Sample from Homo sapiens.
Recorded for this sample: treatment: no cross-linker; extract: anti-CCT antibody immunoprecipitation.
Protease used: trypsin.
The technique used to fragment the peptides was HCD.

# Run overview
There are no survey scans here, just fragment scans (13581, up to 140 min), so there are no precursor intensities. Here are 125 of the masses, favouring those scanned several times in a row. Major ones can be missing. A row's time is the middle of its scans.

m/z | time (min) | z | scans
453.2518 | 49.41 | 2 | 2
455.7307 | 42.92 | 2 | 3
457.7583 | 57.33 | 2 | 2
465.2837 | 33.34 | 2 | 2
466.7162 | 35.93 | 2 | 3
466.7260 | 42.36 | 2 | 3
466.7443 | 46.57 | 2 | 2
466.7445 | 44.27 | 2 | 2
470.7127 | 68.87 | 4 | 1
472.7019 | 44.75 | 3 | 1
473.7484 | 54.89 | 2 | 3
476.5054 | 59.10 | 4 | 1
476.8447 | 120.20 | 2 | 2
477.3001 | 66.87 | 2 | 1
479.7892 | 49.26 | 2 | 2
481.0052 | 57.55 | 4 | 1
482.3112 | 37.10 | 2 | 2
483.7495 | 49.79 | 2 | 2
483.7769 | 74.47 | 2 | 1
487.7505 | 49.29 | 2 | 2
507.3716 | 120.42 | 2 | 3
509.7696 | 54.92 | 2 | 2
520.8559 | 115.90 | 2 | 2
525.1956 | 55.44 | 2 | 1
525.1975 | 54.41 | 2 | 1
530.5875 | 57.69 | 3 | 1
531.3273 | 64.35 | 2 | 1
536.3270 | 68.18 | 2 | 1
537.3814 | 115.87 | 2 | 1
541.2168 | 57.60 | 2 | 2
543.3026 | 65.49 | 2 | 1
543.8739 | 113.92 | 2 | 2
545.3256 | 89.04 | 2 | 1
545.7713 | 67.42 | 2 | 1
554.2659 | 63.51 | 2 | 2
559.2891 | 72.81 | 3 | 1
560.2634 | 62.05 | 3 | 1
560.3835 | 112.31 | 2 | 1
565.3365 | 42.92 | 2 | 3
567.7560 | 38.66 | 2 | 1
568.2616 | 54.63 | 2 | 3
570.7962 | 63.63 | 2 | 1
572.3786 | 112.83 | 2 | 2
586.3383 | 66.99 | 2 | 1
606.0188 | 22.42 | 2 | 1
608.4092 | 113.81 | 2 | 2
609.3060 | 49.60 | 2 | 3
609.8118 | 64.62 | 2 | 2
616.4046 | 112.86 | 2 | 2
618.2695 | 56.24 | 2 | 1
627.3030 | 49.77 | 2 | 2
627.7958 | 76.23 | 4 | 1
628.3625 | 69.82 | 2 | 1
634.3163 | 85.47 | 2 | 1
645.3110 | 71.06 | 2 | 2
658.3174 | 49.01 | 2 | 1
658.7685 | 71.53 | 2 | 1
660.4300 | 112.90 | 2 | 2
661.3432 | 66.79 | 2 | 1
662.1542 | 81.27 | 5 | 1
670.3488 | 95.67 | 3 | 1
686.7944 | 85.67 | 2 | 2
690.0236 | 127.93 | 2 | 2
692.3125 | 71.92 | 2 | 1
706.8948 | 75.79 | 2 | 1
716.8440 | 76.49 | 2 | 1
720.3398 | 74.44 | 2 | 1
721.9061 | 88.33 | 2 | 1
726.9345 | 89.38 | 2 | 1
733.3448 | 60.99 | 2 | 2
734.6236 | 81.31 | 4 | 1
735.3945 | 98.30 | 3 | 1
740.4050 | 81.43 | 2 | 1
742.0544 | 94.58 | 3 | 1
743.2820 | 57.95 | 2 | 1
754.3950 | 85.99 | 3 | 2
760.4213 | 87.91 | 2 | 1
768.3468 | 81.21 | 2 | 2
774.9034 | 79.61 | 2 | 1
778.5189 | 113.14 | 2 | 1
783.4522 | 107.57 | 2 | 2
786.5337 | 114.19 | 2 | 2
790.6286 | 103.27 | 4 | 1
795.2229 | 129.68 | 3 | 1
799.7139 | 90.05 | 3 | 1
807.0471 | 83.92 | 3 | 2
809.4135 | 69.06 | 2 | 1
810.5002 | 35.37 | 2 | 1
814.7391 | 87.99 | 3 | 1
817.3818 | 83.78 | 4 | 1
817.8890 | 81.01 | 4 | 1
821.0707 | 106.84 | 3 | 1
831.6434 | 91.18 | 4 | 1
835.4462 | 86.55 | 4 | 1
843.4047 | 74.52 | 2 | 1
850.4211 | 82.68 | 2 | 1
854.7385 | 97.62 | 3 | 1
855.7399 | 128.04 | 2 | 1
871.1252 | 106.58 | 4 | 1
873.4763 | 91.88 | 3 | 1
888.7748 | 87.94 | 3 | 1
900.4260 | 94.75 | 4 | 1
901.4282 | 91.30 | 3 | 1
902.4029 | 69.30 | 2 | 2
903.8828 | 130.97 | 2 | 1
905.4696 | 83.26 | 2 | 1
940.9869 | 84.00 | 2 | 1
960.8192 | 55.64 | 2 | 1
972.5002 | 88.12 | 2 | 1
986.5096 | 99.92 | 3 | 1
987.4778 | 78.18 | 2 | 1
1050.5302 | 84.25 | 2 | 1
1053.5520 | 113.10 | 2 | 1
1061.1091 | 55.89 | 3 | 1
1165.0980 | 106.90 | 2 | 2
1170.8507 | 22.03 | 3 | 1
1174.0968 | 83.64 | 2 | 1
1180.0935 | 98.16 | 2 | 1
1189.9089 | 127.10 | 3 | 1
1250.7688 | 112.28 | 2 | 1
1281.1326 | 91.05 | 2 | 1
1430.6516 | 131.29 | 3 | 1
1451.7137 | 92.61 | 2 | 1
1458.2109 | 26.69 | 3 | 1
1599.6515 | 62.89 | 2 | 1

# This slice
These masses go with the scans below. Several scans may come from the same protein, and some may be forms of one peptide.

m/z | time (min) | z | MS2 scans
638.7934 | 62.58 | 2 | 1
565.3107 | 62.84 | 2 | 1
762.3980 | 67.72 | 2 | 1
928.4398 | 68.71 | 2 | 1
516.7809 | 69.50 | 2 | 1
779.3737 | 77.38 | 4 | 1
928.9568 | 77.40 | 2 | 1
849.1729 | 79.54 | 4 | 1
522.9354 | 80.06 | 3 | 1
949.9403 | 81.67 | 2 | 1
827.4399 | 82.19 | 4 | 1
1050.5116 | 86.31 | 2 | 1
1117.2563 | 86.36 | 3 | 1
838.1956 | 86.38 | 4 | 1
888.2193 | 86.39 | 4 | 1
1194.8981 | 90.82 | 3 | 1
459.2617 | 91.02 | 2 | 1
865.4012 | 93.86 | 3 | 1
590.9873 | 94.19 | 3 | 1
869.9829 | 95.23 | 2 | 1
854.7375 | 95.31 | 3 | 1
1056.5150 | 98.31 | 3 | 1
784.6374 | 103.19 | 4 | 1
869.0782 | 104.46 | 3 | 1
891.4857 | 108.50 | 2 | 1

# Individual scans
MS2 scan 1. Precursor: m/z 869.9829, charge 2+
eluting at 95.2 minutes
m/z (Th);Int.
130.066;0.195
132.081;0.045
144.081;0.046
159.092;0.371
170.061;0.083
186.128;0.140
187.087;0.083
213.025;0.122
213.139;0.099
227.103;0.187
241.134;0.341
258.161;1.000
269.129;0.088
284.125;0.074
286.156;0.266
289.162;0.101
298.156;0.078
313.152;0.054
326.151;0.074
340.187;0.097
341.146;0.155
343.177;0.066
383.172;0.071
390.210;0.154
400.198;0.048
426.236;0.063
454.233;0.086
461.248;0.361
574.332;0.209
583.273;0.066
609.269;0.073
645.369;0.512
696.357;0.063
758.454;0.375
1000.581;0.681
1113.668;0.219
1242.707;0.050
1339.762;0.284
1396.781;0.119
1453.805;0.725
Proposed peptide: WVGGPEIELIAIATGGR
Confidence: confident
Lower-ranked matches: nothing close
Fragment annotation:
* 159.092 = imm. W
* 227.103 = internal PE
* 258.161 = a2
* 284.125 = internal GPE
* 286.156 = b2
* 289.162 = y3
* 340.187 = internal PEI
* 341.146 = internal GGPE
* 343.177 = b3
* 390.210 = y4
* 400.198 = b4
* 461.248 = y5
* 574.332 = y6
* 645.369 = y7
* 758.454 = y8
* 1000.581 = y10
* 1113.668 = y11
* 1242.707 = y12
* 1339.762 = y13
* 1396.781 = y14
* 1453.805 = y15

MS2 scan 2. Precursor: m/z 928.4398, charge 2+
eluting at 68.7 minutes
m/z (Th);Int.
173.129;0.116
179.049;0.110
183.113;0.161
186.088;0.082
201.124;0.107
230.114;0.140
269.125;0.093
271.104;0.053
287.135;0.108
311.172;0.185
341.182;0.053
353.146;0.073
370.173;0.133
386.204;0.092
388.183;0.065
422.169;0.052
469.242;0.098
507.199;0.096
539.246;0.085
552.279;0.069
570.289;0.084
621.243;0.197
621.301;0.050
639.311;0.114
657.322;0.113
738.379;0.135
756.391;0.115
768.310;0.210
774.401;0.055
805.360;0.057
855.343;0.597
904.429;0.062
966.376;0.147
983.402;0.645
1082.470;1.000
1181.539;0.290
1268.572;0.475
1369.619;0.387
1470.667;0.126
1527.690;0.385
Proposed peptide: VTQGTTSVVQSFNRGDC[+57.0215]
Confidence: confident
Lower-ranked matches: nothing close
Fragment annotation:
* 173.129 = a2
* 179.049 = y1
* 183.113 = b2-18
* 186.088 = internal QG
* 201.124 = b2
* 230.114 = internal TQ
* 269.125 = internal TQG-18
* 287.135 = internal TQG
* 311.172 = b3-18
* 386.204 = b4
* 388.183 = internal TQGT
* 469.242 = b5-18
* 507.199 = y4
* 570.289 = b6-18
* 621.243 = y5
* 657.322 = b7-18
* 756.391 = b8-18
* 768.310 = y6
* 774.401 = b8
* 855.343 = y7
* 966.376 = y8-17
* 983.402 = y8
* 1082.470 = y9
* 1181.539 = y10
* 1268.572 = y11
* 1369.619 = y12
* 1470.667 = y13
* 1527.690 = y14

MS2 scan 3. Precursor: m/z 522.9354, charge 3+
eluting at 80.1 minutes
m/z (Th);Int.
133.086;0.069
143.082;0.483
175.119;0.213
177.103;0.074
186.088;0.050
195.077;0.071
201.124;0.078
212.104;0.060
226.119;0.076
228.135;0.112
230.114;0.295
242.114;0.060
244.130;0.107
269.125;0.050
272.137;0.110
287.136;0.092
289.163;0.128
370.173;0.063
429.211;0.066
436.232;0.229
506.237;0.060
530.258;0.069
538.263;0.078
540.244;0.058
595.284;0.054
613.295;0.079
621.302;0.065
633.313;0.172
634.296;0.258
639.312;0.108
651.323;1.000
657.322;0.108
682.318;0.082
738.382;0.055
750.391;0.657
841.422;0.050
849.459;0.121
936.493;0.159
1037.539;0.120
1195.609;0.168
Proposed peptide: [+43.0058]-VTQGTTSVVQSFNR
Confidence: fairly confident
Lower-ranked matches: nothing close
Fragment annotation:
* 143.082 = b1
* 175.119 = y1
* 186.088 = internal QG
* 212.104 = internal TQ-18
* 226.119 = b2-18
* 228.135 = internal VQ
* 230.114 = internal TQ
* 244.130 = b2
* 269.125 = internal TQG-18
* 272.137 = y2-17
* 287.136 = internal TQG
* 289.163 = y2
* 429.211 = b4
* 436.232 = y3
* 506.237 = y4-17
* 530.258 = b5
* 613.295 = b6-18
* 633.313 = y5-18
* 634.296 = y5-17
* 651.323 = y5
* 750.391 = y6
* 849.459 = y7
* 936.493 = y8
* 1037.539 = y9
* 1195.609 = y11

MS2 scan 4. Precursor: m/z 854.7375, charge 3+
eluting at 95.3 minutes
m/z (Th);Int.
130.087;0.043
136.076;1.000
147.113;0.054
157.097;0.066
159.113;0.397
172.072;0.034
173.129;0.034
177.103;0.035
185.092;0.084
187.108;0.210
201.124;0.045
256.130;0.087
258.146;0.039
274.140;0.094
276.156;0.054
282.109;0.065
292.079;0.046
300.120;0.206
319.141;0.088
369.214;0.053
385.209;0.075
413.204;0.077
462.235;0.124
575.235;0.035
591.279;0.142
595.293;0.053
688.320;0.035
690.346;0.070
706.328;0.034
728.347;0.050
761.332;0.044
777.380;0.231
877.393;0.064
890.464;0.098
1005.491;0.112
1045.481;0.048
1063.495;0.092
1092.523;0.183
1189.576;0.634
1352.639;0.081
Proposed peptide: SVSLTC[+57.0215]MINGFYPSDISVEWEK
Confidence: confident
Lower-ranked matches: nothing close
Fragment annotation:
* 130.087 = y1-17
* 136.076 = imm. Y
* 147.113 = y1
* 157.097 = internal PS-28
* 159.113 = a2
* 172.072 = internal NG
* 173.129 = internal SL-28
* 185.092 = internal PS
* 187.108 = b2
* 201.124 = internal SL
* 256.130 = b3-18
* 258.146 = y2-18
* 274.140 = b3
* 276.156 = y2
* 282.109 = internal PSD-18
* 292.079 = internal C[+57.0215]M
* 300.120 = internal PSD
* 319.141 = internal NGF
* 369.214 = b4-18
* 413.204 = internal PSDI
* 462.235 = y3
* 591.279 = y4
* 595.293 = y10^2
* 690.346 = y5
* 761.332 = b7-18
* 777.380 = y6
* 890.464 = y7
* 1005.491 = y8
* 1045.481 = b10-18
* 1063.495 = b10
* 1092.523 = y9
* 1189.576 = y10
* 1352.639 = y11

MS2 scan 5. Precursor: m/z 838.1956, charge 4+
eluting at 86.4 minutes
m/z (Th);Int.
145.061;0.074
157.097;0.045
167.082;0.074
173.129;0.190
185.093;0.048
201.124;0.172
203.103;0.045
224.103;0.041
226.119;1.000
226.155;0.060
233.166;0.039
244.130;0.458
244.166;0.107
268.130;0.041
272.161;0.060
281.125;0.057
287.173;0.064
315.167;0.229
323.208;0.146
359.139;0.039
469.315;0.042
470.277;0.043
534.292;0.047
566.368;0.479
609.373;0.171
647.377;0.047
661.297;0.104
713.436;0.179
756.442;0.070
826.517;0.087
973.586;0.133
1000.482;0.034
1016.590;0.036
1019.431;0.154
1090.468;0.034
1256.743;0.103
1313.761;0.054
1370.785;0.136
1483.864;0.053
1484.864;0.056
Proposed peptide: [+43.0058]-TVAPSTC[+57.0215]SKPTC[+57.0215]PPPELLGGPSVFIFPPKPK
Confidence: tentative
Lower-ranked matches: nothing close
Fragment annotation:
* 145.061 = b1
* 157.097 = internal PS-28
* 167.082 = internal PS-18
* 185.093 = internal PS
* 226.119 = b2-18
* 226.155 = y2-18
* 244.130 = b2
* 244.166 = y2
* 287.173 = a3
* 315.167 = b3
* 323.208 = internal PPK
* 359.139 = internal PTC[+57.0215]
* 469.315 = y4
* 470.277 = internal FPPK
* 534.292 = internal PPPEL
* 566.368 = y5
* 647.377 = internal PPPELL
* 661.297 = internal PSTC[+57.0215]SK
* 713.436 = y6
* 826.517 = y7
* 973.586 = y8
* 1256.743 = y11
* 1313.761 = y12
* 1370.785 = y13
* 1483.864 = y14
* 1484.864 = y14 isotope

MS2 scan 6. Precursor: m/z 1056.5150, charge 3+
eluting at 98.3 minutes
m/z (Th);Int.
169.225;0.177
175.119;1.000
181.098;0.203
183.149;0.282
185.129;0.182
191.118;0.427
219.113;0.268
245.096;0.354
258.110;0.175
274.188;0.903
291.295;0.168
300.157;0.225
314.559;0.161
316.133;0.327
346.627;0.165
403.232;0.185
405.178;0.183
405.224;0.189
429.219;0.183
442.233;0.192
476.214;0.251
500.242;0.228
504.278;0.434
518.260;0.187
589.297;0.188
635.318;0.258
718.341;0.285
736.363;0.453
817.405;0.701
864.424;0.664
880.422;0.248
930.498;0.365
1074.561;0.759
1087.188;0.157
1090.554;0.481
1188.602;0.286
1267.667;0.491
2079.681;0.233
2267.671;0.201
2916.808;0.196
Proposed peptide: AFADALEVIPM[+15.9949]ALSENSGM[+15.9949]NPIQTMTEVR
Confidence: confident
Lower-ranked matches: nothing close
Fragment annotation:
* 175.119 = y1
* 185.129 = internal AL
* 191.118 = a2
* 219.113 = b2
* 245.096 = internal PM[+15.9949]
* 258.110 = internal ADA
* 274.188 = y2
* 300.157 = internal DAL
* 316.133 = internal PM[+15.9949]A
* 403.232 = y3
* 405.178 = b4
* 429.219 = internal IPM[+15.9949]A
* 476.214 = b5
* 504.278 = y4
* 589.297 = b6
* 635.318 = y5
* 718.341 = b7
* 736.363 = y6
* 817.405 = b8
* 864.424 = y7
* 930.498 = b9
* 1074.561 = y9
* 1188.602 = y10

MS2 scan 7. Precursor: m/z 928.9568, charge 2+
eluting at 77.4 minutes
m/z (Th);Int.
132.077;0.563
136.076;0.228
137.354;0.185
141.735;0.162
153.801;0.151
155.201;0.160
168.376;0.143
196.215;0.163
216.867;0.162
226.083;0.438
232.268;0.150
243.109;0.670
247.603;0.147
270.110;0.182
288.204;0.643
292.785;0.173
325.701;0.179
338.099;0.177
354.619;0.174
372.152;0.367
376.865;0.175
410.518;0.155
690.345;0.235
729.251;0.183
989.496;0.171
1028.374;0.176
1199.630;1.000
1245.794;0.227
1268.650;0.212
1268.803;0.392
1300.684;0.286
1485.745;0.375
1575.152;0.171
Proposed peptide: NQEGQTPLDLATADDIR
Confidence: fairly confident
Lower-ranked matches: nothing close
Fragment annotation:
* 226.083 = b2-17
* 243.109 = b2
* 288.204 = y2
* 372.152 = b3
* 690.345 = y6
* 989.496 = y9
* 1199.630 = y11
* 1300.684 = y12
* 1485.745 = y14

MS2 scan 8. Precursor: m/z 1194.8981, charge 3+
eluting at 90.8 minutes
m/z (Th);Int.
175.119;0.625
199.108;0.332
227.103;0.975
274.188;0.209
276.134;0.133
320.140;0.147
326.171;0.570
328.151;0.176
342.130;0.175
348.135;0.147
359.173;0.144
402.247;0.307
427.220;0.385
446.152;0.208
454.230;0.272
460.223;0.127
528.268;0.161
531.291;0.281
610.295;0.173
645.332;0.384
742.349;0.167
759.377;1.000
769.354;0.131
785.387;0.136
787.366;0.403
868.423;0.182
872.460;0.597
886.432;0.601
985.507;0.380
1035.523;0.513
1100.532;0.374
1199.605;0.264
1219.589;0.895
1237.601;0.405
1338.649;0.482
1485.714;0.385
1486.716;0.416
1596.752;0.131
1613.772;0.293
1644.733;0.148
Proposed peptide: TPEVTC[+57.0215]VVVDVSQDDPEVQFTW[+15.9949]YINNEQVR
Confidence: fairly confident
Lower-ranked matches: nothing close
Fragment annotation:
* 175.119 = y1
* 199.108 = b2
* 227.103 = internal PE
* 274.188 = y2
* 276.134 = internal QF
* 326.171 = internal PEV
* 328.151 = b3
* 342.130 = internal DPE
* 359.173 = internal C[+57.0215]VV
* 402.247 = y3
* 427.220 = b4
* 446.152 = internal SQDD
* 454.230 = internal PEVQ
* 460.223 = internal VTC[+57.0215]V
* 528.268 = b5
* 531.291 = y4
* 610.295 = y9-18^2
* 645.332 = y5
* 742.349 = y6-17
* 759.377 = y6
* 769.354 = b7-18
* 787.366 = b7
* 868.423 = b8-18
* 872.460 = y7
* 886.432 = b8
* 985.507 = b9
* 1035.523 = y8
* 1100.532 = b10
* 1199.605 = b11
* 1219.589 = y9-18
* 1237.601 = y9
* 1338.649 = y10
* 1485.714 = y11
* 1486.716 = y11 isotope
* 1596.752 = y12-17
* 1613.772 = y12
* 1644.733 = b15

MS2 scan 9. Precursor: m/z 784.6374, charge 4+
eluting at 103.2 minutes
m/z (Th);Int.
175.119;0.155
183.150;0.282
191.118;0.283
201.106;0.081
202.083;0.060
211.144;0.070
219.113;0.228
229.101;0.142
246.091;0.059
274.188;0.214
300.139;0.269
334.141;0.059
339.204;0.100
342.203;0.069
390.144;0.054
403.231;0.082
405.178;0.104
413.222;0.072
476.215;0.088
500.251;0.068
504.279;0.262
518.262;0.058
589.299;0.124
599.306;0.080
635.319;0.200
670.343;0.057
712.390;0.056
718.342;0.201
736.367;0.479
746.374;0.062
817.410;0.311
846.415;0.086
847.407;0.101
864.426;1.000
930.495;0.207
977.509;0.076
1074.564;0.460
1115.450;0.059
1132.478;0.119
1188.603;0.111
Against scan 6, this peptide measures about 32.00 Da lighter. The peaks in common include scan 6's y2, y3, y4, y5, y6, y7, y9 and y10.
Proposed peptide: AFADALEVIPMALSENSGMNPIQTMTEVR
Confidence: confident
Lower-ranked matches: nothing close
Fragment annotation:
* 175.119 = y1
* 183.150 = internal IP-28
* 191.118 = a2
* 201.106 = internal PM-28
* 202.083 = internal NS
* 211.144 = internal IP
* 219.113 = b2
* 229.101 = internal PM
* 246.091 = internal MN
* 274.188 = y2
* 300.139 = internal PMA
* 334.141 = internal FAD
* 339.204 = internal PIQ
* 342.203 = internal LEV
* 390.144 = internal NSGM
* 403.231 = y3
* 405.178 = b4
* 413.222 = internal IPMA
* 476.215 = b5
* 500.251 = internal PMALS
* 504.279 = y4
* 589.299 = b6
* 635.319 = y5
* 718.342 = b7
* 736.367 = y6
* 817.410 = b8
* 846.415 = y7-18
* 847.407 = y7-17
* 864.426 = y7
* 930.495 = b9
* 977.509 = y8
* 1074.564 = y9
* 1188.603 = y10

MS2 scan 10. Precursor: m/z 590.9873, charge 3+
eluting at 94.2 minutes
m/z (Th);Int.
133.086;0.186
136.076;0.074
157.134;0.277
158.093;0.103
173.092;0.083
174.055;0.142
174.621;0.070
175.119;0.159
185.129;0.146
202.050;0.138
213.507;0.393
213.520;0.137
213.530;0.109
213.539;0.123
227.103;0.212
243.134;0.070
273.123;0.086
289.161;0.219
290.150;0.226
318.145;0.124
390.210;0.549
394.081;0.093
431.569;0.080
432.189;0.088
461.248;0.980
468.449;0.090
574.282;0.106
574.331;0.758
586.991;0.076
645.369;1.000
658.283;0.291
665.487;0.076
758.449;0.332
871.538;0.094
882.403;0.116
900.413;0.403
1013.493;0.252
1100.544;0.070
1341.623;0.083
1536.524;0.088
Compared with scan 1, the neutral mass is about 31.99 Da heavier. Recurring here: scan 1's y3, y4, y5, y6, y7 and y8. Shifted by that mass: that scan's b2 to 318.145, b4 to 432.189.
Proposed peptide: W[+31.9898]VGGPEIELIAIATGGR
Confidence: fairly confident
Lower-ranked matches: nothing close
Fragment annotation:
* 157.134 = internal IA-28
* 158.093 = y1-17
* 173.092 = internal AT
* 175.119 = y1
* 185.129 = internal IA
* 227.103 = internal PE
* 243.134 = internal EI
* 289.161 = y3
* 290.150 = a2
* 318.145 = b2
* 390.210 = y4
* 432.189 = b4
* 461.248 = y5
* 574.331 = y6
* 645.369 = y7
* 658.283 = b6
* 758.449 = y8
* 871.538 = y9
* 882.403 = b8-18
* 900.413 = b8
* 1013.493 = b9

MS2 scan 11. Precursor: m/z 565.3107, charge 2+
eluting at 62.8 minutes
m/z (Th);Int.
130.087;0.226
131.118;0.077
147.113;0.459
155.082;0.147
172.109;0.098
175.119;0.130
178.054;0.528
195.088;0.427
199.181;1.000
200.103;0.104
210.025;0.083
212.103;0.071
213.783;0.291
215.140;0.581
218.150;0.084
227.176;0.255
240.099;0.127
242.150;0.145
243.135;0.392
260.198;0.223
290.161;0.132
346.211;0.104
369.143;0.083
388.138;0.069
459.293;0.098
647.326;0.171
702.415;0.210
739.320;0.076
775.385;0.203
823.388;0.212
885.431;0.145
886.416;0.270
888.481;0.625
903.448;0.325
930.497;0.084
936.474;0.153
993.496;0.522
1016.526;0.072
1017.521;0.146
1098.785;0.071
Proposed peptide: LLQQEEEIK
Confidence: fairly confident
Lower-ranked matches: nothing close
Fragment annotation:
* 130.087 = y1-17
* 147.113 = y1
* 199.181 = a2
* 227.176 = b2
* 260.198 = y2
* 388.138 = internal EEE
* 647.326 = y5
* 775.385 = y6
* 885.431 = y7-18
* 886.416 = y7-17
* 903.448 = y7
* 1016.526 = y8

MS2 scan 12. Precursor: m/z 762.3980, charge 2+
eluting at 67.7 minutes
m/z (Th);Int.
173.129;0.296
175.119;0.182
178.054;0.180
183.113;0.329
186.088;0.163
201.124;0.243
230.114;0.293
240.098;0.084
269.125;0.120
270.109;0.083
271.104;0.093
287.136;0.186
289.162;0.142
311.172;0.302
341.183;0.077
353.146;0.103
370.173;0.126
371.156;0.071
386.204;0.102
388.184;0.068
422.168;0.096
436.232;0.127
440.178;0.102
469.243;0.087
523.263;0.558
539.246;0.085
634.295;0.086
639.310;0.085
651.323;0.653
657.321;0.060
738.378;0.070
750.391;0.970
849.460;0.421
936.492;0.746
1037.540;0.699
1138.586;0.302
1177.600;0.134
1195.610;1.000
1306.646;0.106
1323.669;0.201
Relative to scan 3, the neutral mass is about 43.00 Da lighter. Shared peaks include that scan's y2, y3, y5, y6, y7, y8, y9 and y11. Shifted by that mass: that scan's b2 to 201.124, b4 to 386.204.
Proposed peptide: VTQGTTSVVQSFNR
Confidence: confident
Lower-ranked matches: nothing close
Fragment annotation:
* 173.129 = a2
* 175.119 = y1
* 183.113 = b2-18
* 186.088 = internal QG
* 201.124 = b2
* 230.114 = internal TQ
* 269.125 = internal TQG-18
* 287.136 = internal TQG
* 289.162 = y2
* 311.172 = b3-18
* 386.204 = b4
* 388.184 = internal TQGT
* 436.232 = y3
* 469.243 = b5-18
* 523.263 = y4
* 634.295 = y5-17
* 651.323 = y5
* 657.321 = b7-18
* 750.391 = y6
* 849.460 = y7
* 936.492 = y8
* 1037.540 = y9
* 1138.586 = y10
* 1177.600 = y11-18
* 1195.610 = y11
* 1306.646 = y12-17
* 1323.669 = y12

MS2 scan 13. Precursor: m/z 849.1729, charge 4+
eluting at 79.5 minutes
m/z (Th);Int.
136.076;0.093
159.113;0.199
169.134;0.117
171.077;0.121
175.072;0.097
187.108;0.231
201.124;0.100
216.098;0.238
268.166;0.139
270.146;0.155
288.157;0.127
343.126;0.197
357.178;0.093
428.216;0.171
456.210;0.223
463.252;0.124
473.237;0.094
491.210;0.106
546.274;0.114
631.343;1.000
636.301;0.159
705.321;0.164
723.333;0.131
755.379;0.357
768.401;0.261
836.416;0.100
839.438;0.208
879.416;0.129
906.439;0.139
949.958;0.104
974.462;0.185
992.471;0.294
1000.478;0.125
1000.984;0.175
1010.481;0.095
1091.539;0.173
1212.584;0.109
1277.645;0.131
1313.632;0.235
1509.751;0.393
Proposed peptide: QSSGLYSLSSVVSVTSSSQPVTC[+57.0215]NVAHPATNTK
Confidence: confident
Lower-ranked matches: nothing close
Fragment annotation:
* 136.076 = imm. Y
* 159.113 = internal SV-28
* 175.072 = internal SS
* 187.108 = internal SV
* 201.124 = internal SL
* 216.098 = b2
* 270.146 = internal PAT
* 288.157 = internal SLS
* 343.126 = b4-17
* 456.210 = b5-17
* 463.252 = y4
* 473.237 = b5
* 631.343 = y6
* 636.301 = b6
* 705.321 = b7-18
* 723.333 = b7
* 755.379 = y14^2
* 768.401 = y7
* 836.416 = b8
* 839.438 = y8
* 906.439 = y17^2
* 949.958 = y18^2
* 992.471 = b10-18
* 1000.478 = y19^2
* 1000.984 = y19^2 isotope
* 1010.481 = b10
* 1091.539 = b11-18
* 1212.584 = y11
* 1277.645 = b13-18
* 1313.632 = y12
* 1509.751 = y14

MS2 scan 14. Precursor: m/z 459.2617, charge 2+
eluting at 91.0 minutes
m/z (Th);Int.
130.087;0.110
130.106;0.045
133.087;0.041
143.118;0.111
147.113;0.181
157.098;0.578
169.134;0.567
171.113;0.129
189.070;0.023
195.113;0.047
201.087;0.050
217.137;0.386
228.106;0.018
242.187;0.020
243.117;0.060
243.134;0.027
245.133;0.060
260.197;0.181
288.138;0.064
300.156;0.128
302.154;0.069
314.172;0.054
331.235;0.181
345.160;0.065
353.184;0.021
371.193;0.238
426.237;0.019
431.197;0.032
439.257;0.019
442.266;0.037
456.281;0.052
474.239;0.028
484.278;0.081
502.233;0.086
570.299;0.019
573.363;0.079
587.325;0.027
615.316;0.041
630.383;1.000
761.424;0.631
Proposed peptide: [+43.0058]-LMGLEALK
Confidence: fairly confident
Lower-ranked matches: nothing close
Fragment annotation:
* 130.087 = y1-17
* 143.118 = internal GL-28
* 147.113 = y1
* 157.098 = b1
* 171.113 = internal GL
* 189.070 = internal MG
* 201.087 = internal EA
* 242.187 = y2-18
* 243.134 = internal LE
* 260.197 = y2
* 288.138 = b2
* 300.156 = internal GLE
* 302.154 = internal MGL
* 314.172 = internal LEA
* 331.235 = y3
* 345.160 = b3
* 371.193 = internal GLEA
* 431.197 = internal MGLE
* 442.266 = y4-18
* 573.363 = y5
* 630.383 = y6
* 761.424 = y7

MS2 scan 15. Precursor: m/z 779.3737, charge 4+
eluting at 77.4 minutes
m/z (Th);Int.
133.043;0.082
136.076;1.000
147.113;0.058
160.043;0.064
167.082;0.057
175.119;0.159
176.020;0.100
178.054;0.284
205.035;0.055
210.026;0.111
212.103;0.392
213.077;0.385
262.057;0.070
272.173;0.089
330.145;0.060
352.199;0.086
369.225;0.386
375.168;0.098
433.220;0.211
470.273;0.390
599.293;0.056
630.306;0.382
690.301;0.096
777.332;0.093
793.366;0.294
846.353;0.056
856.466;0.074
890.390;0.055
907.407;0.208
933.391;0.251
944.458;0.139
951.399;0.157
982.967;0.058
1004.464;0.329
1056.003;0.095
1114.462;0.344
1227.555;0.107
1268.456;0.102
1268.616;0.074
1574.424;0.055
Proposed peptide: RFEPC[+57.0215]SSSYLPLRPSEGFPNYC[+57.0215]TPPR
Confidence: confident
Lower-ranked matches: nothing close
Fragment annotation:
* 133.043 = imm. C(cam)
* 136.076 = imm. Y
* 175.119 = y1
* 212.103 = internal PN
* 272.173 = y2
* 352.199 = y3-17
* 369.225 = y3
* 375.168 = internal PNY
* 433.220 = b3
* 470.273 = y4
* 630.306 = y5
* 690.301 = b5
* 777.332 = b6
* 793.366 = y6
* 846.353 = b7-18
* 890.390 = y7-17
* 907.407 = y7
* 933.391 = b8-18
* 944.458 = y16^2
* 951.399 = b8
* 1004.464 = y8
* 1056.003 = b18^2
* 1114.462 = b9
* 1227.555 = b10

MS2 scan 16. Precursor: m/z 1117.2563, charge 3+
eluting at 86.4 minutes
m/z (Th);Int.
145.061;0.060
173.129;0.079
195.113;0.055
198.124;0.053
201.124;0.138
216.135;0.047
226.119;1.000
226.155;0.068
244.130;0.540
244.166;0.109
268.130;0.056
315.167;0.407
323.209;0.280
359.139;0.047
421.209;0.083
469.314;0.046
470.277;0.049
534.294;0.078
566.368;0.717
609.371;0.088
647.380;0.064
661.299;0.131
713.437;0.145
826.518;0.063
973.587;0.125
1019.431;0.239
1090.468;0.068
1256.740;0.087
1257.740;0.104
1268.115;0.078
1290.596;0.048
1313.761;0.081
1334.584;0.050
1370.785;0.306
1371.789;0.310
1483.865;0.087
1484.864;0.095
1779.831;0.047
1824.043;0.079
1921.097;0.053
Proposed peptide: [+43.0058]-TVAPSTC[+57.0215]SKPTC[+57.0215]PPPELLGGPSVFIFPPKPK
Confidence: tentative
Lower-ranked matches: nothing close
Fragment annotation:
* 145.061 = b1
* 195.113 = internal PP
* 216.135 = a2
* 226.119 = b2-18
* 226.155 = y2-18
* 244.130 = b2
* 244.166 = y2
* 315.167 = b3
* 323.209 = internal PPK
* 359.139 = internal PTC[+57.0215]
* 421.209 = internal PPPE
* 469.314 = y4
* 470.277 = internal FPPK
* 534.294 = internal PPPEL
* 566.368 = y5
* 647.380 = internal PPPELL
* 661.299 = internal PSTC[+57.0215]SK
* 713.437 = y6
* 826.518 = y7
* 973.587 = y8
* 1256.740 = y11
* 1257.740 = y11 isotope
* 1313.761 = y12
* 1370.785 = y13
* 1371.789 = y13 isotope
* 1483.865 = y14
* 1484.864 = y14 isotope

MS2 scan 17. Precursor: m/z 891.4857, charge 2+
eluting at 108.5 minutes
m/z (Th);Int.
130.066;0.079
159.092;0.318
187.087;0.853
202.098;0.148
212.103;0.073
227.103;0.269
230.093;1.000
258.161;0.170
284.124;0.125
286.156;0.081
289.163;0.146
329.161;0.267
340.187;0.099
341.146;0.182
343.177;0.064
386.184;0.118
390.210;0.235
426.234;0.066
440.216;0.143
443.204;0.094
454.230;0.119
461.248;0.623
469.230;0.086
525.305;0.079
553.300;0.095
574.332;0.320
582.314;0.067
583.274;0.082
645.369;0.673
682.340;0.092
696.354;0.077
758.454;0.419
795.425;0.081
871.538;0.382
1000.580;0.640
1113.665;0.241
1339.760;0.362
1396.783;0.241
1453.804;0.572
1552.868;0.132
Compared with scan 1, this peptide measures about 43.01 Da heavier. Shared peaks include that scan's y6, y7, y8, y10, y11, y13, y14 and y15. Shifted by that mass: that scan's b2 to 329.161, b3 to 386.184, b4 to 443.204.
Proposed peptide: [+43.0058]-WVGGPEIELIAIATGGR
Confidence: fairly confident
Lower-ranked matches: nothing close
Fragment annotation:
* 159.092 = imm. W
* 202.098 = a1
* 212.103 = internal GGP
* 227.103 = internal PE
* 230.093 = b1
* 284.124 = internal GPE
* 289.163 = y3
* 329.161 = b2
* 340.187 = internal PEI
* 341.146 = internal GGPE
* 386.184 = b3
* 390.210 = y4
* 443.204 = b4
* 461.248 = y5
* 469.230 = internal PEIE
* 574.332 = y6
* 582.314 = internal PEIEL
* 645.369 = y7
* 758.454 = y8
* 871.538 = y9
* 1000.580 = y10
* 1113.665 = y11
* 1339.760 = y13
* 1396.783 = y14
* 1453.804 = y15
* 1552.868 = y16

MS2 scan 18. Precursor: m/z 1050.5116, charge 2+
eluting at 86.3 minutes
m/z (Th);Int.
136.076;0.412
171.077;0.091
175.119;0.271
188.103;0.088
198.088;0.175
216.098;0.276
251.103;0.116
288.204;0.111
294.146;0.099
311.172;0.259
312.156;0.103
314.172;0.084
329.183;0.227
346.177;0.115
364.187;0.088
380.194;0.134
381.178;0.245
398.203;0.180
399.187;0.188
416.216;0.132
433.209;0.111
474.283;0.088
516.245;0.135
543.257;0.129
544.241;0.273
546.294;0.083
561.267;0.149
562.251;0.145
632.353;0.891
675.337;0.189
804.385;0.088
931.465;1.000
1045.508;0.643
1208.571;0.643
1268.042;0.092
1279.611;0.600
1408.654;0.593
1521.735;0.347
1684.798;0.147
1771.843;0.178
Proposed peptide: QSLSYLEAYNPSDGTWLR
Confidence: confident
Lower-ranked matches: nothing close
Fragment annotation:
* 136.076 = imm. Y
* 175.119 = y1
* 188.103 = a2
* 198.088 = b2-18
* 216.098 = b2
* 251.103 = internal SY
* 288.204 = y2
* 311.172 = b3-18
* 312.156 = b3-17
* 314.172 = internal LEA
* 329.183 = b3
* 346.177 = internal LSY-18
* 364.187 = internal LSY
* 398.203 = b4-18
* 399.187 = b4-17
* 416.216 = b4
* 474.283 = y3
* 561.267 = b5-18
* 562.251 = b5-17
* 632.353 = y5
* 675.337 = b6-17
* 804.385 = b7-17
* 931.465 = y8
* 1045.508 = y9
* 1208.571 = y10
* 1279.611 = y11
* 1408.654 = y12
* 1521.735 = y13
* 1684.798 = y14
* 1771.843 = y15

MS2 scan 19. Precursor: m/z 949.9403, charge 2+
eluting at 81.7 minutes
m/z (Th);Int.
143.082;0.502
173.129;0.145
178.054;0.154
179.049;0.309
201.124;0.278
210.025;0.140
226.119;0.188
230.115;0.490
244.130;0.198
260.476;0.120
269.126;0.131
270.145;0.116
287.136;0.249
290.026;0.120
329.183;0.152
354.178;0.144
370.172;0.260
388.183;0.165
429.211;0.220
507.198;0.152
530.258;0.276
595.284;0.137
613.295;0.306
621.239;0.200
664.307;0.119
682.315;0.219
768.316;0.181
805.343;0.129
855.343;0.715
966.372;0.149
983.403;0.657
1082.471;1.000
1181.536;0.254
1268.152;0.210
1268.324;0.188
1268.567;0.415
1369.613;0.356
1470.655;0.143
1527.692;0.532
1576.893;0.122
Relative to scan 2, this peptide measures about 43.00 Da heavier. Recurring here: scan 2's y7, y8, y9, y10, y11, y12, y13 and y14. Moved by the same mass: that scan's b2 to 244.130, b4 to 429.211.
Proposed peptide: [+43.0058]-VTQGTTSVVQSFNRGDC[+57.0215]
Confidence: fairly confident
Lower-ranked matches: nothing close
Fragment annotation:
* 143.082 = b1
* 179.049 = y1
* 226.119 = b2-18
* 230.115 = internal TQ
* 244.130 = b2
* 269.126 = internal TQG-18
* 287.136 = internal TQG
* 354.178 = b3-18
* 388.183 = internal TQGT
* 429.211 = b4
* 507.198 = y4
* 530.258 = b5
* 613.295 = b6-18
* 621.239 = y5
* 768.316 = y6
* 855.343 = y7
* 966.372 = y8-17
* 983.403 = y8
* 1082.471 = y9
* 1181.536 = y10
* 1268.567 = y11
* 1369.613 = y12
* 1470.655 = y13
* 1527.692 = y14

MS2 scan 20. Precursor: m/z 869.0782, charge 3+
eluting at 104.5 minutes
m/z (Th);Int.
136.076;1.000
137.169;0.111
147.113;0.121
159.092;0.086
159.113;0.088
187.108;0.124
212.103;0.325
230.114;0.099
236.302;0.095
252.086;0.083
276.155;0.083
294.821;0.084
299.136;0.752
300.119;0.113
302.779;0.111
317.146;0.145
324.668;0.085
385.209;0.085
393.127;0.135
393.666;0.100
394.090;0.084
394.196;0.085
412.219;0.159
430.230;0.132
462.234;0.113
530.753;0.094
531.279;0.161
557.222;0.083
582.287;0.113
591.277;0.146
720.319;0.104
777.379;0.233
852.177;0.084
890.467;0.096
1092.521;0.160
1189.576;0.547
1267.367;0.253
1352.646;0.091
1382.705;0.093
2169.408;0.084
Compared with scan 4, the neutral mass is about 43.02 Da heavier. The peaks in common include scan 4's y2, y3, y4, y6, y7, y9, y10 and y11.
Proposed peptide: [+43.0058]-SVSLTC[+57.0215]MINGFYPSDISVEWEK
Confidence: fairly confident
Lower-ranked matches: nothing close
Fragment annotation:
* 136.076 = imm. Y
* 147.113 = y1
* 159.092 = imm. W
* 159.113 = internal VS-28
* 187.108 = internal VS
* 212.103 = b2-18
* 230.114 = b2
* 276.155 = y2
* 299.136 = b3-18
* 300.119 = internal PSD
* 317.146 = b3
* 393.127 = internal TC[+57.0215]M
* 412.219 = b4-18
* 430.230 = b4
* 462.234 = y3
* 531.279 = b5
* 591.277 = y4
* 777.379 = y6
* 890.467 = y7
* 1092.521 = y9
* 1189.576 = y10
* 1352.646 = y11

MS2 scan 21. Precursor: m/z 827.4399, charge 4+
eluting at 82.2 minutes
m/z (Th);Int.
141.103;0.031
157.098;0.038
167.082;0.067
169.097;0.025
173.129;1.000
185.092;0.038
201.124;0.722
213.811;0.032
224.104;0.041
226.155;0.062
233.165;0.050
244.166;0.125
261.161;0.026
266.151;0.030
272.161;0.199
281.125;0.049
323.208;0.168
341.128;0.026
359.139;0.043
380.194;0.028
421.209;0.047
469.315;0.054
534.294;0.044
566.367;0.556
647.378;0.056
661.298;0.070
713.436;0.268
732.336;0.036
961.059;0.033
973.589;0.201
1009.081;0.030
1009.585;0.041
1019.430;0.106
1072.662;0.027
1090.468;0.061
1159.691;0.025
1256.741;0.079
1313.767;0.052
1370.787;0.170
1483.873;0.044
Proposed peptide: TVAPSTC[+57.0215]SKPTC[+57.0215]PPPELLGGPSVFIFPPKPK
Confidence: fairly confident
Lower-ranked matches: nothing close
Fragment annotation:
* 141.103 = internal AP-28
* 157.098 = internal PS-28
* 167.082 = internal PS-18
* 169.097 = internal AP
* 173.129 = a2
* 185.092 = internal PS
* 201.124 = b2
* 226.155 = y2-18
* 233.165 = internal FI-28
* 244.166 = y2
* 261.161 = internal FI
* 272.161 = b3
* 323.208 = internal PPK
* 341.128 = internal PTC[+57.0215]-18
* 359.139 = internal PTC[+57.0215]
* 421.209 = internal PPPE
* 469.315 = y4
* 534.294 = internal PPPEL
* 566.367 = y5
* 647.378 = internal PPPELL
* 661.298 = internal PSTC[+57.0215]SK
* 713.436 = y6
* 973.589 = y8
* 1009.081 = y19^2
* 1009.585 = y19^2 isotope
* 1072.662 = y9
* 1159.691 = y10
* 1256.741 = y11
* 1313.767 = y12
* 1370.787 = y13
* 1483.873 = y14

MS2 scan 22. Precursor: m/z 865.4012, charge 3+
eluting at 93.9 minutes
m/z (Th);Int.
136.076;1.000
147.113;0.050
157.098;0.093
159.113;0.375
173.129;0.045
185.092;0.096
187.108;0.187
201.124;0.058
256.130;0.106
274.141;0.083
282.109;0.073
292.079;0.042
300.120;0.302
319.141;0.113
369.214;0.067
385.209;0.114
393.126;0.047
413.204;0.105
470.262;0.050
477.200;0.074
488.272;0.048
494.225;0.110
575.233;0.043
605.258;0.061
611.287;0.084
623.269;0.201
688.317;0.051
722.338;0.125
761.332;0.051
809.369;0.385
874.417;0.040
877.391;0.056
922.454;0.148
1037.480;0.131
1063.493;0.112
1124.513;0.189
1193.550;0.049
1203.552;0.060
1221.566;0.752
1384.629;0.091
Compared with scan 4, the neutral mass is about 31.99 Da heavier. Shared peaks include scan 4's b2, b3, b10 and y1. Shifted by that mass: that scan's y3 to 494.225, y4 to 623.269, y5 to 722.338, y6 to 809.369, y7 to 922.454.
Proposed peptide: SVSLTC[+57.0215]MINGFYPSDISVEW[+31.9898]EK
Confidence: fairly confident
Lower-ranked matches: nothing close
Fragment annotation:
* 136.076 = imm. Y
* 147.113 = y1
* 157.098 = internal PS-28
* 159.113 = a2
* 173.129 = internal SL-28
* 185.092 = internal PS
* 187.108 = b2
* 201.124 = internal SL
* 256.130 = b3-18
* 274.141 = b3
* 282.109 = internal PSD-18
* 292.079 = internal C[+57.0215]M
* 300.120 = internal PSD
* 319.141 = internal NGF
* 369.214 = b4-18
* 393.126 = internal TC[+57.0215]M
* 413.204 = internal PSDI
* 470.262 = b5-18
* 477.200 = y3-17
* 488.272 = b5
* 494.225 = y3
* 605.258 = y4-18
* 611.287 = y10^2
* 623.269 = y4
* 722.338 = y5
* 761.332 = b7-18
* 809.369 = y6
* 874.417 = b8-18
* 922.454 = y7
* 1037.480 = y8
* 1063.493 = b10
* 1124.513 = y9
* 1203.552 = y10-18
* 1221.566 = y10
* 1384.629 = y11

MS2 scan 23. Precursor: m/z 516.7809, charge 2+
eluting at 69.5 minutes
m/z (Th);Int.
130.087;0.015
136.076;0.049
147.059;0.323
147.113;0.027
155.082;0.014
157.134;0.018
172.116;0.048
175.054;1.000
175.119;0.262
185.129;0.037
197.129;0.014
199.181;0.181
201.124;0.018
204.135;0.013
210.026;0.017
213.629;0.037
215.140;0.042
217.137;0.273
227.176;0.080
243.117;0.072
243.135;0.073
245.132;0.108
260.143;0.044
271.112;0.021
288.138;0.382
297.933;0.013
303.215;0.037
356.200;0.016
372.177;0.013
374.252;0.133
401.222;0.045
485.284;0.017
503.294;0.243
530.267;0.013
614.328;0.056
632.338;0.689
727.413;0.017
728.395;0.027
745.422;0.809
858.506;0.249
Proposed peptide: [+43.0058]-MIIEEAKR
Confidence: fairly confident
Lower-ranked matches: nothing close
Fragment annotation:
* 147.059 = a1
* 175.054 = b1
* 175.119 = y1
* 199.181 = internal II-28
* 215.140 = internal IE-28
* 227.176 = internal II
* 243.135 = internal IE
* 260.143 = a2
* 288.138 = b2
* 303.215 = y2
* 372.177 = internal IEE
* 374.252 = y3
* 401.222 = b3
* 485.284 = y4-18
* 503.294 = y4
* 530.267 = b4
* 614.328 = y5-18
* 632.338 = y5
* 727.413 = y6-18
* 728.395 = y6-17
* 745.422 = y6
* 858.506 = y7

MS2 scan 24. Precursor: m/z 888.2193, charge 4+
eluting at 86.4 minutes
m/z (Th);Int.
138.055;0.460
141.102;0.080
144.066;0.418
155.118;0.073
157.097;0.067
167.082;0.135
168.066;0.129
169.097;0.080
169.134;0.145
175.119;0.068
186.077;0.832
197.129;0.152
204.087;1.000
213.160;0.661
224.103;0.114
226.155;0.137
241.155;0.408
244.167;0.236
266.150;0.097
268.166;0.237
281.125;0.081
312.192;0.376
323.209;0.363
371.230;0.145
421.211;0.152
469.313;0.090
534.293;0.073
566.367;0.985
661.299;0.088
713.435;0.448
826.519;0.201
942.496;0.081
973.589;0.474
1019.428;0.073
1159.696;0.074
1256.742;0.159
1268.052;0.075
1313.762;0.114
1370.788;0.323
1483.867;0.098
Against scan 21, the neutral mass is about 243.12 Da heavier. Recurring here: that scan's y5, y6, y8, y10, y11, y12, y13 and y14.
Proposed peptide: DKTVAPSTC[+57.0215]SKPTC[+57.0215]PPPELLGGPSVFIFPPKPK
Confidence: fairly confident
Lower-ranked matches: nothing close
Fragment annotation:
* 226.155 = y2-18
* 244.167 = y2
* 268.166 = internal VAP
* 323.209 = internal PPK
* 421.211 = internal PPPE
* 469.313 = y4
* 534.293 = internal PPPEL
* 566.367 = y5
* 661.299 = internal PSTC[+57.0215]SK
* 713.435 = y6
* 826.519 = y7
* 973.589 = y8
* 1159.696 = y10
* 1256.742 = y11
* 1313.762 = y12
* 1370.788 = y13
* 1483.867 = y14

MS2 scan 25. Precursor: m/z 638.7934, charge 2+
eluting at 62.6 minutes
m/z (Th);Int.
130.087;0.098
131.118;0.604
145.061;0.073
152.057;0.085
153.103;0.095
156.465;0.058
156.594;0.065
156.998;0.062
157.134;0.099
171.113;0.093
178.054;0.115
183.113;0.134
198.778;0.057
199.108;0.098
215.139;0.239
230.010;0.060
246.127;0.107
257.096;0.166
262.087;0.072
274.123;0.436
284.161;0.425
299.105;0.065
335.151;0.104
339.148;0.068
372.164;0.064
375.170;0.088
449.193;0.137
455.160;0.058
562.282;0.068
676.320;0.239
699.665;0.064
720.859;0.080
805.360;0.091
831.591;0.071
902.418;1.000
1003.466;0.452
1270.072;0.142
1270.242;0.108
Proposed peptide: LC[+57.0215]TPENINC[+57.0215]R
Confidence: confident
Lower-ranked matches: nothing close
Fragment annotation:
* 171.113 = internal TP-28
* 199.108 = internal TP
* 246.127 = a2
* 262.087 = internal C[+57.0215]T
* 274.123 = b2
* 335.151 = y2
* 375.170 = b3
* 449.193 = y3
* 562.282 = y4
* 676.320 = y5
* 805.360 = y6
* 902.418 = y7
* 1003.466 = y8

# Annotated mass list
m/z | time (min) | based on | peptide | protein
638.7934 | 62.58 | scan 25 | LC[+57.0215]TPENINC[+57.0215]R | TNKS
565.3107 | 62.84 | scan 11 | LLQQEEEIK | RARS1
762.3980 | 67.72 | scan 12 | VTQGTTSVVQSFNR | -
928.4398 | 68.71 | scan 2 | VTQGTTSVVQSFNRGDC[+57.0215] | -
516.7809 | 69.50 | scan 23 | [+43.0058]-MIIEEAKR | CCT5 (or a close relative)
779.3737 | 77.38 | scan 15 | RFEPC[+57.0215]SSSYLPLRPSEGFPNYC[+57.0215]TPPR | KPRP (or a close relative), a contaminant
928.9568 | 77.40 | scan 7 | NQEGQTPLDLATADDIR | TNKS
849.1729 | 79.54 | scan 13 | QSSGLYSLSSVVSVTSSSQPVTC[+57.0215]NVAHPATNTK | -
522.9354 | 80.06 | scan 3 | [+43.0058]-VTQGTTSVVQSFNR | -
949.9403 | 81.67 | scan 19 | [+43.0058]-VTQGTTSVVQSFNRGDC[+57.0215] | -
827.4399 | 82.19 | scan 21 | TVAPSTC[+57.0215]SKPTC[+57.0215]PPPELLGGPSVFIFPPKPK | -
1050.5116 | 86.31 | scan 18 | QSLSYLEAYNPSDGTWLR | KEAP1
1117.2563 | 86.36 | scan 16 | [+43.0058]-TVAPSTC[+57.0215]SKPTC[+57.0215]PPPELLGGPSVFIFPPKPK (only a guess) | -
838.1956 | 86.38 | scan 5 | [+43.0058]-TVAPSTC[+57.0215]SKPTC[+57.0215]PPPELLGGPSVFIFPPKPK (only a guess) | -
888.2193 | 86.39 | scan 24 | DKTVAPSTC[+57.0215]SKPTC[+57.0215]PPPELLGGPSVFIFPPKPK | -
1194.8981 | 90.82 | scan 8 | TPEVTC[+57.0215]VVVDVSQDDPEVQFTW[+15.9949]YINNEQVR | -
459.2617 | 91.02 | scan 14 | [+43.0058]-LMGLEALK | CCT5
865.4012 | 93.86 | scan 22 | SVSLTC[+57.0215]MINGFYPSDISVEW[+31.9898]EK | -
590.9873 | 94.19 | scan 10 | W[+31.9898]VGGPEIELIAIATGGR | CCT5
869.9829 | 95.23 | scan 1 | WVGGPEIELIAIATGGR | CCT5
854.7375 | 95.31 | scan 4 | SVSLTC[+57.0215]MINGFYPSDISVEWEK | -
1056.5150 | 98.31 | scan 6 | AFADALEVIPM[+15.9949]ALSENSGM[+15.9949]NPIQTMTEVR | CCT5
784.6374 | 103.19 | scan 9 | AFADALEVIPMALSENSGMNPIQTMTEVR | CCT5
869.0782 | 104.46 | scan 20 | [+43.0058]-SVSLTC[+57.0215]MINGFYPSDISVEWEK | -
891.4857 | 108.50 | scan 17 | [+43.0058]-WVGGPEIELIAIATGGR | CCT5

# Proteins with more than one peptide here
- Scans 1, 6, 9, 10, 14, 17 and 23: 4 peptides of T-complex protein 1 subunit epsilon (CCT5, P48643). These scans cover residues 28-35, 324-340, 393-400 and 450-478 of its 541 residues. 1 of the peptides could also come from a close relative.
- Scans 7 and 25: 2 peptides of Poly [ADP-ribose] polymerase tankyrase-1 (TNKS, O95271). These scans cover residues 822-831 and 933-949 of its 1327 residues.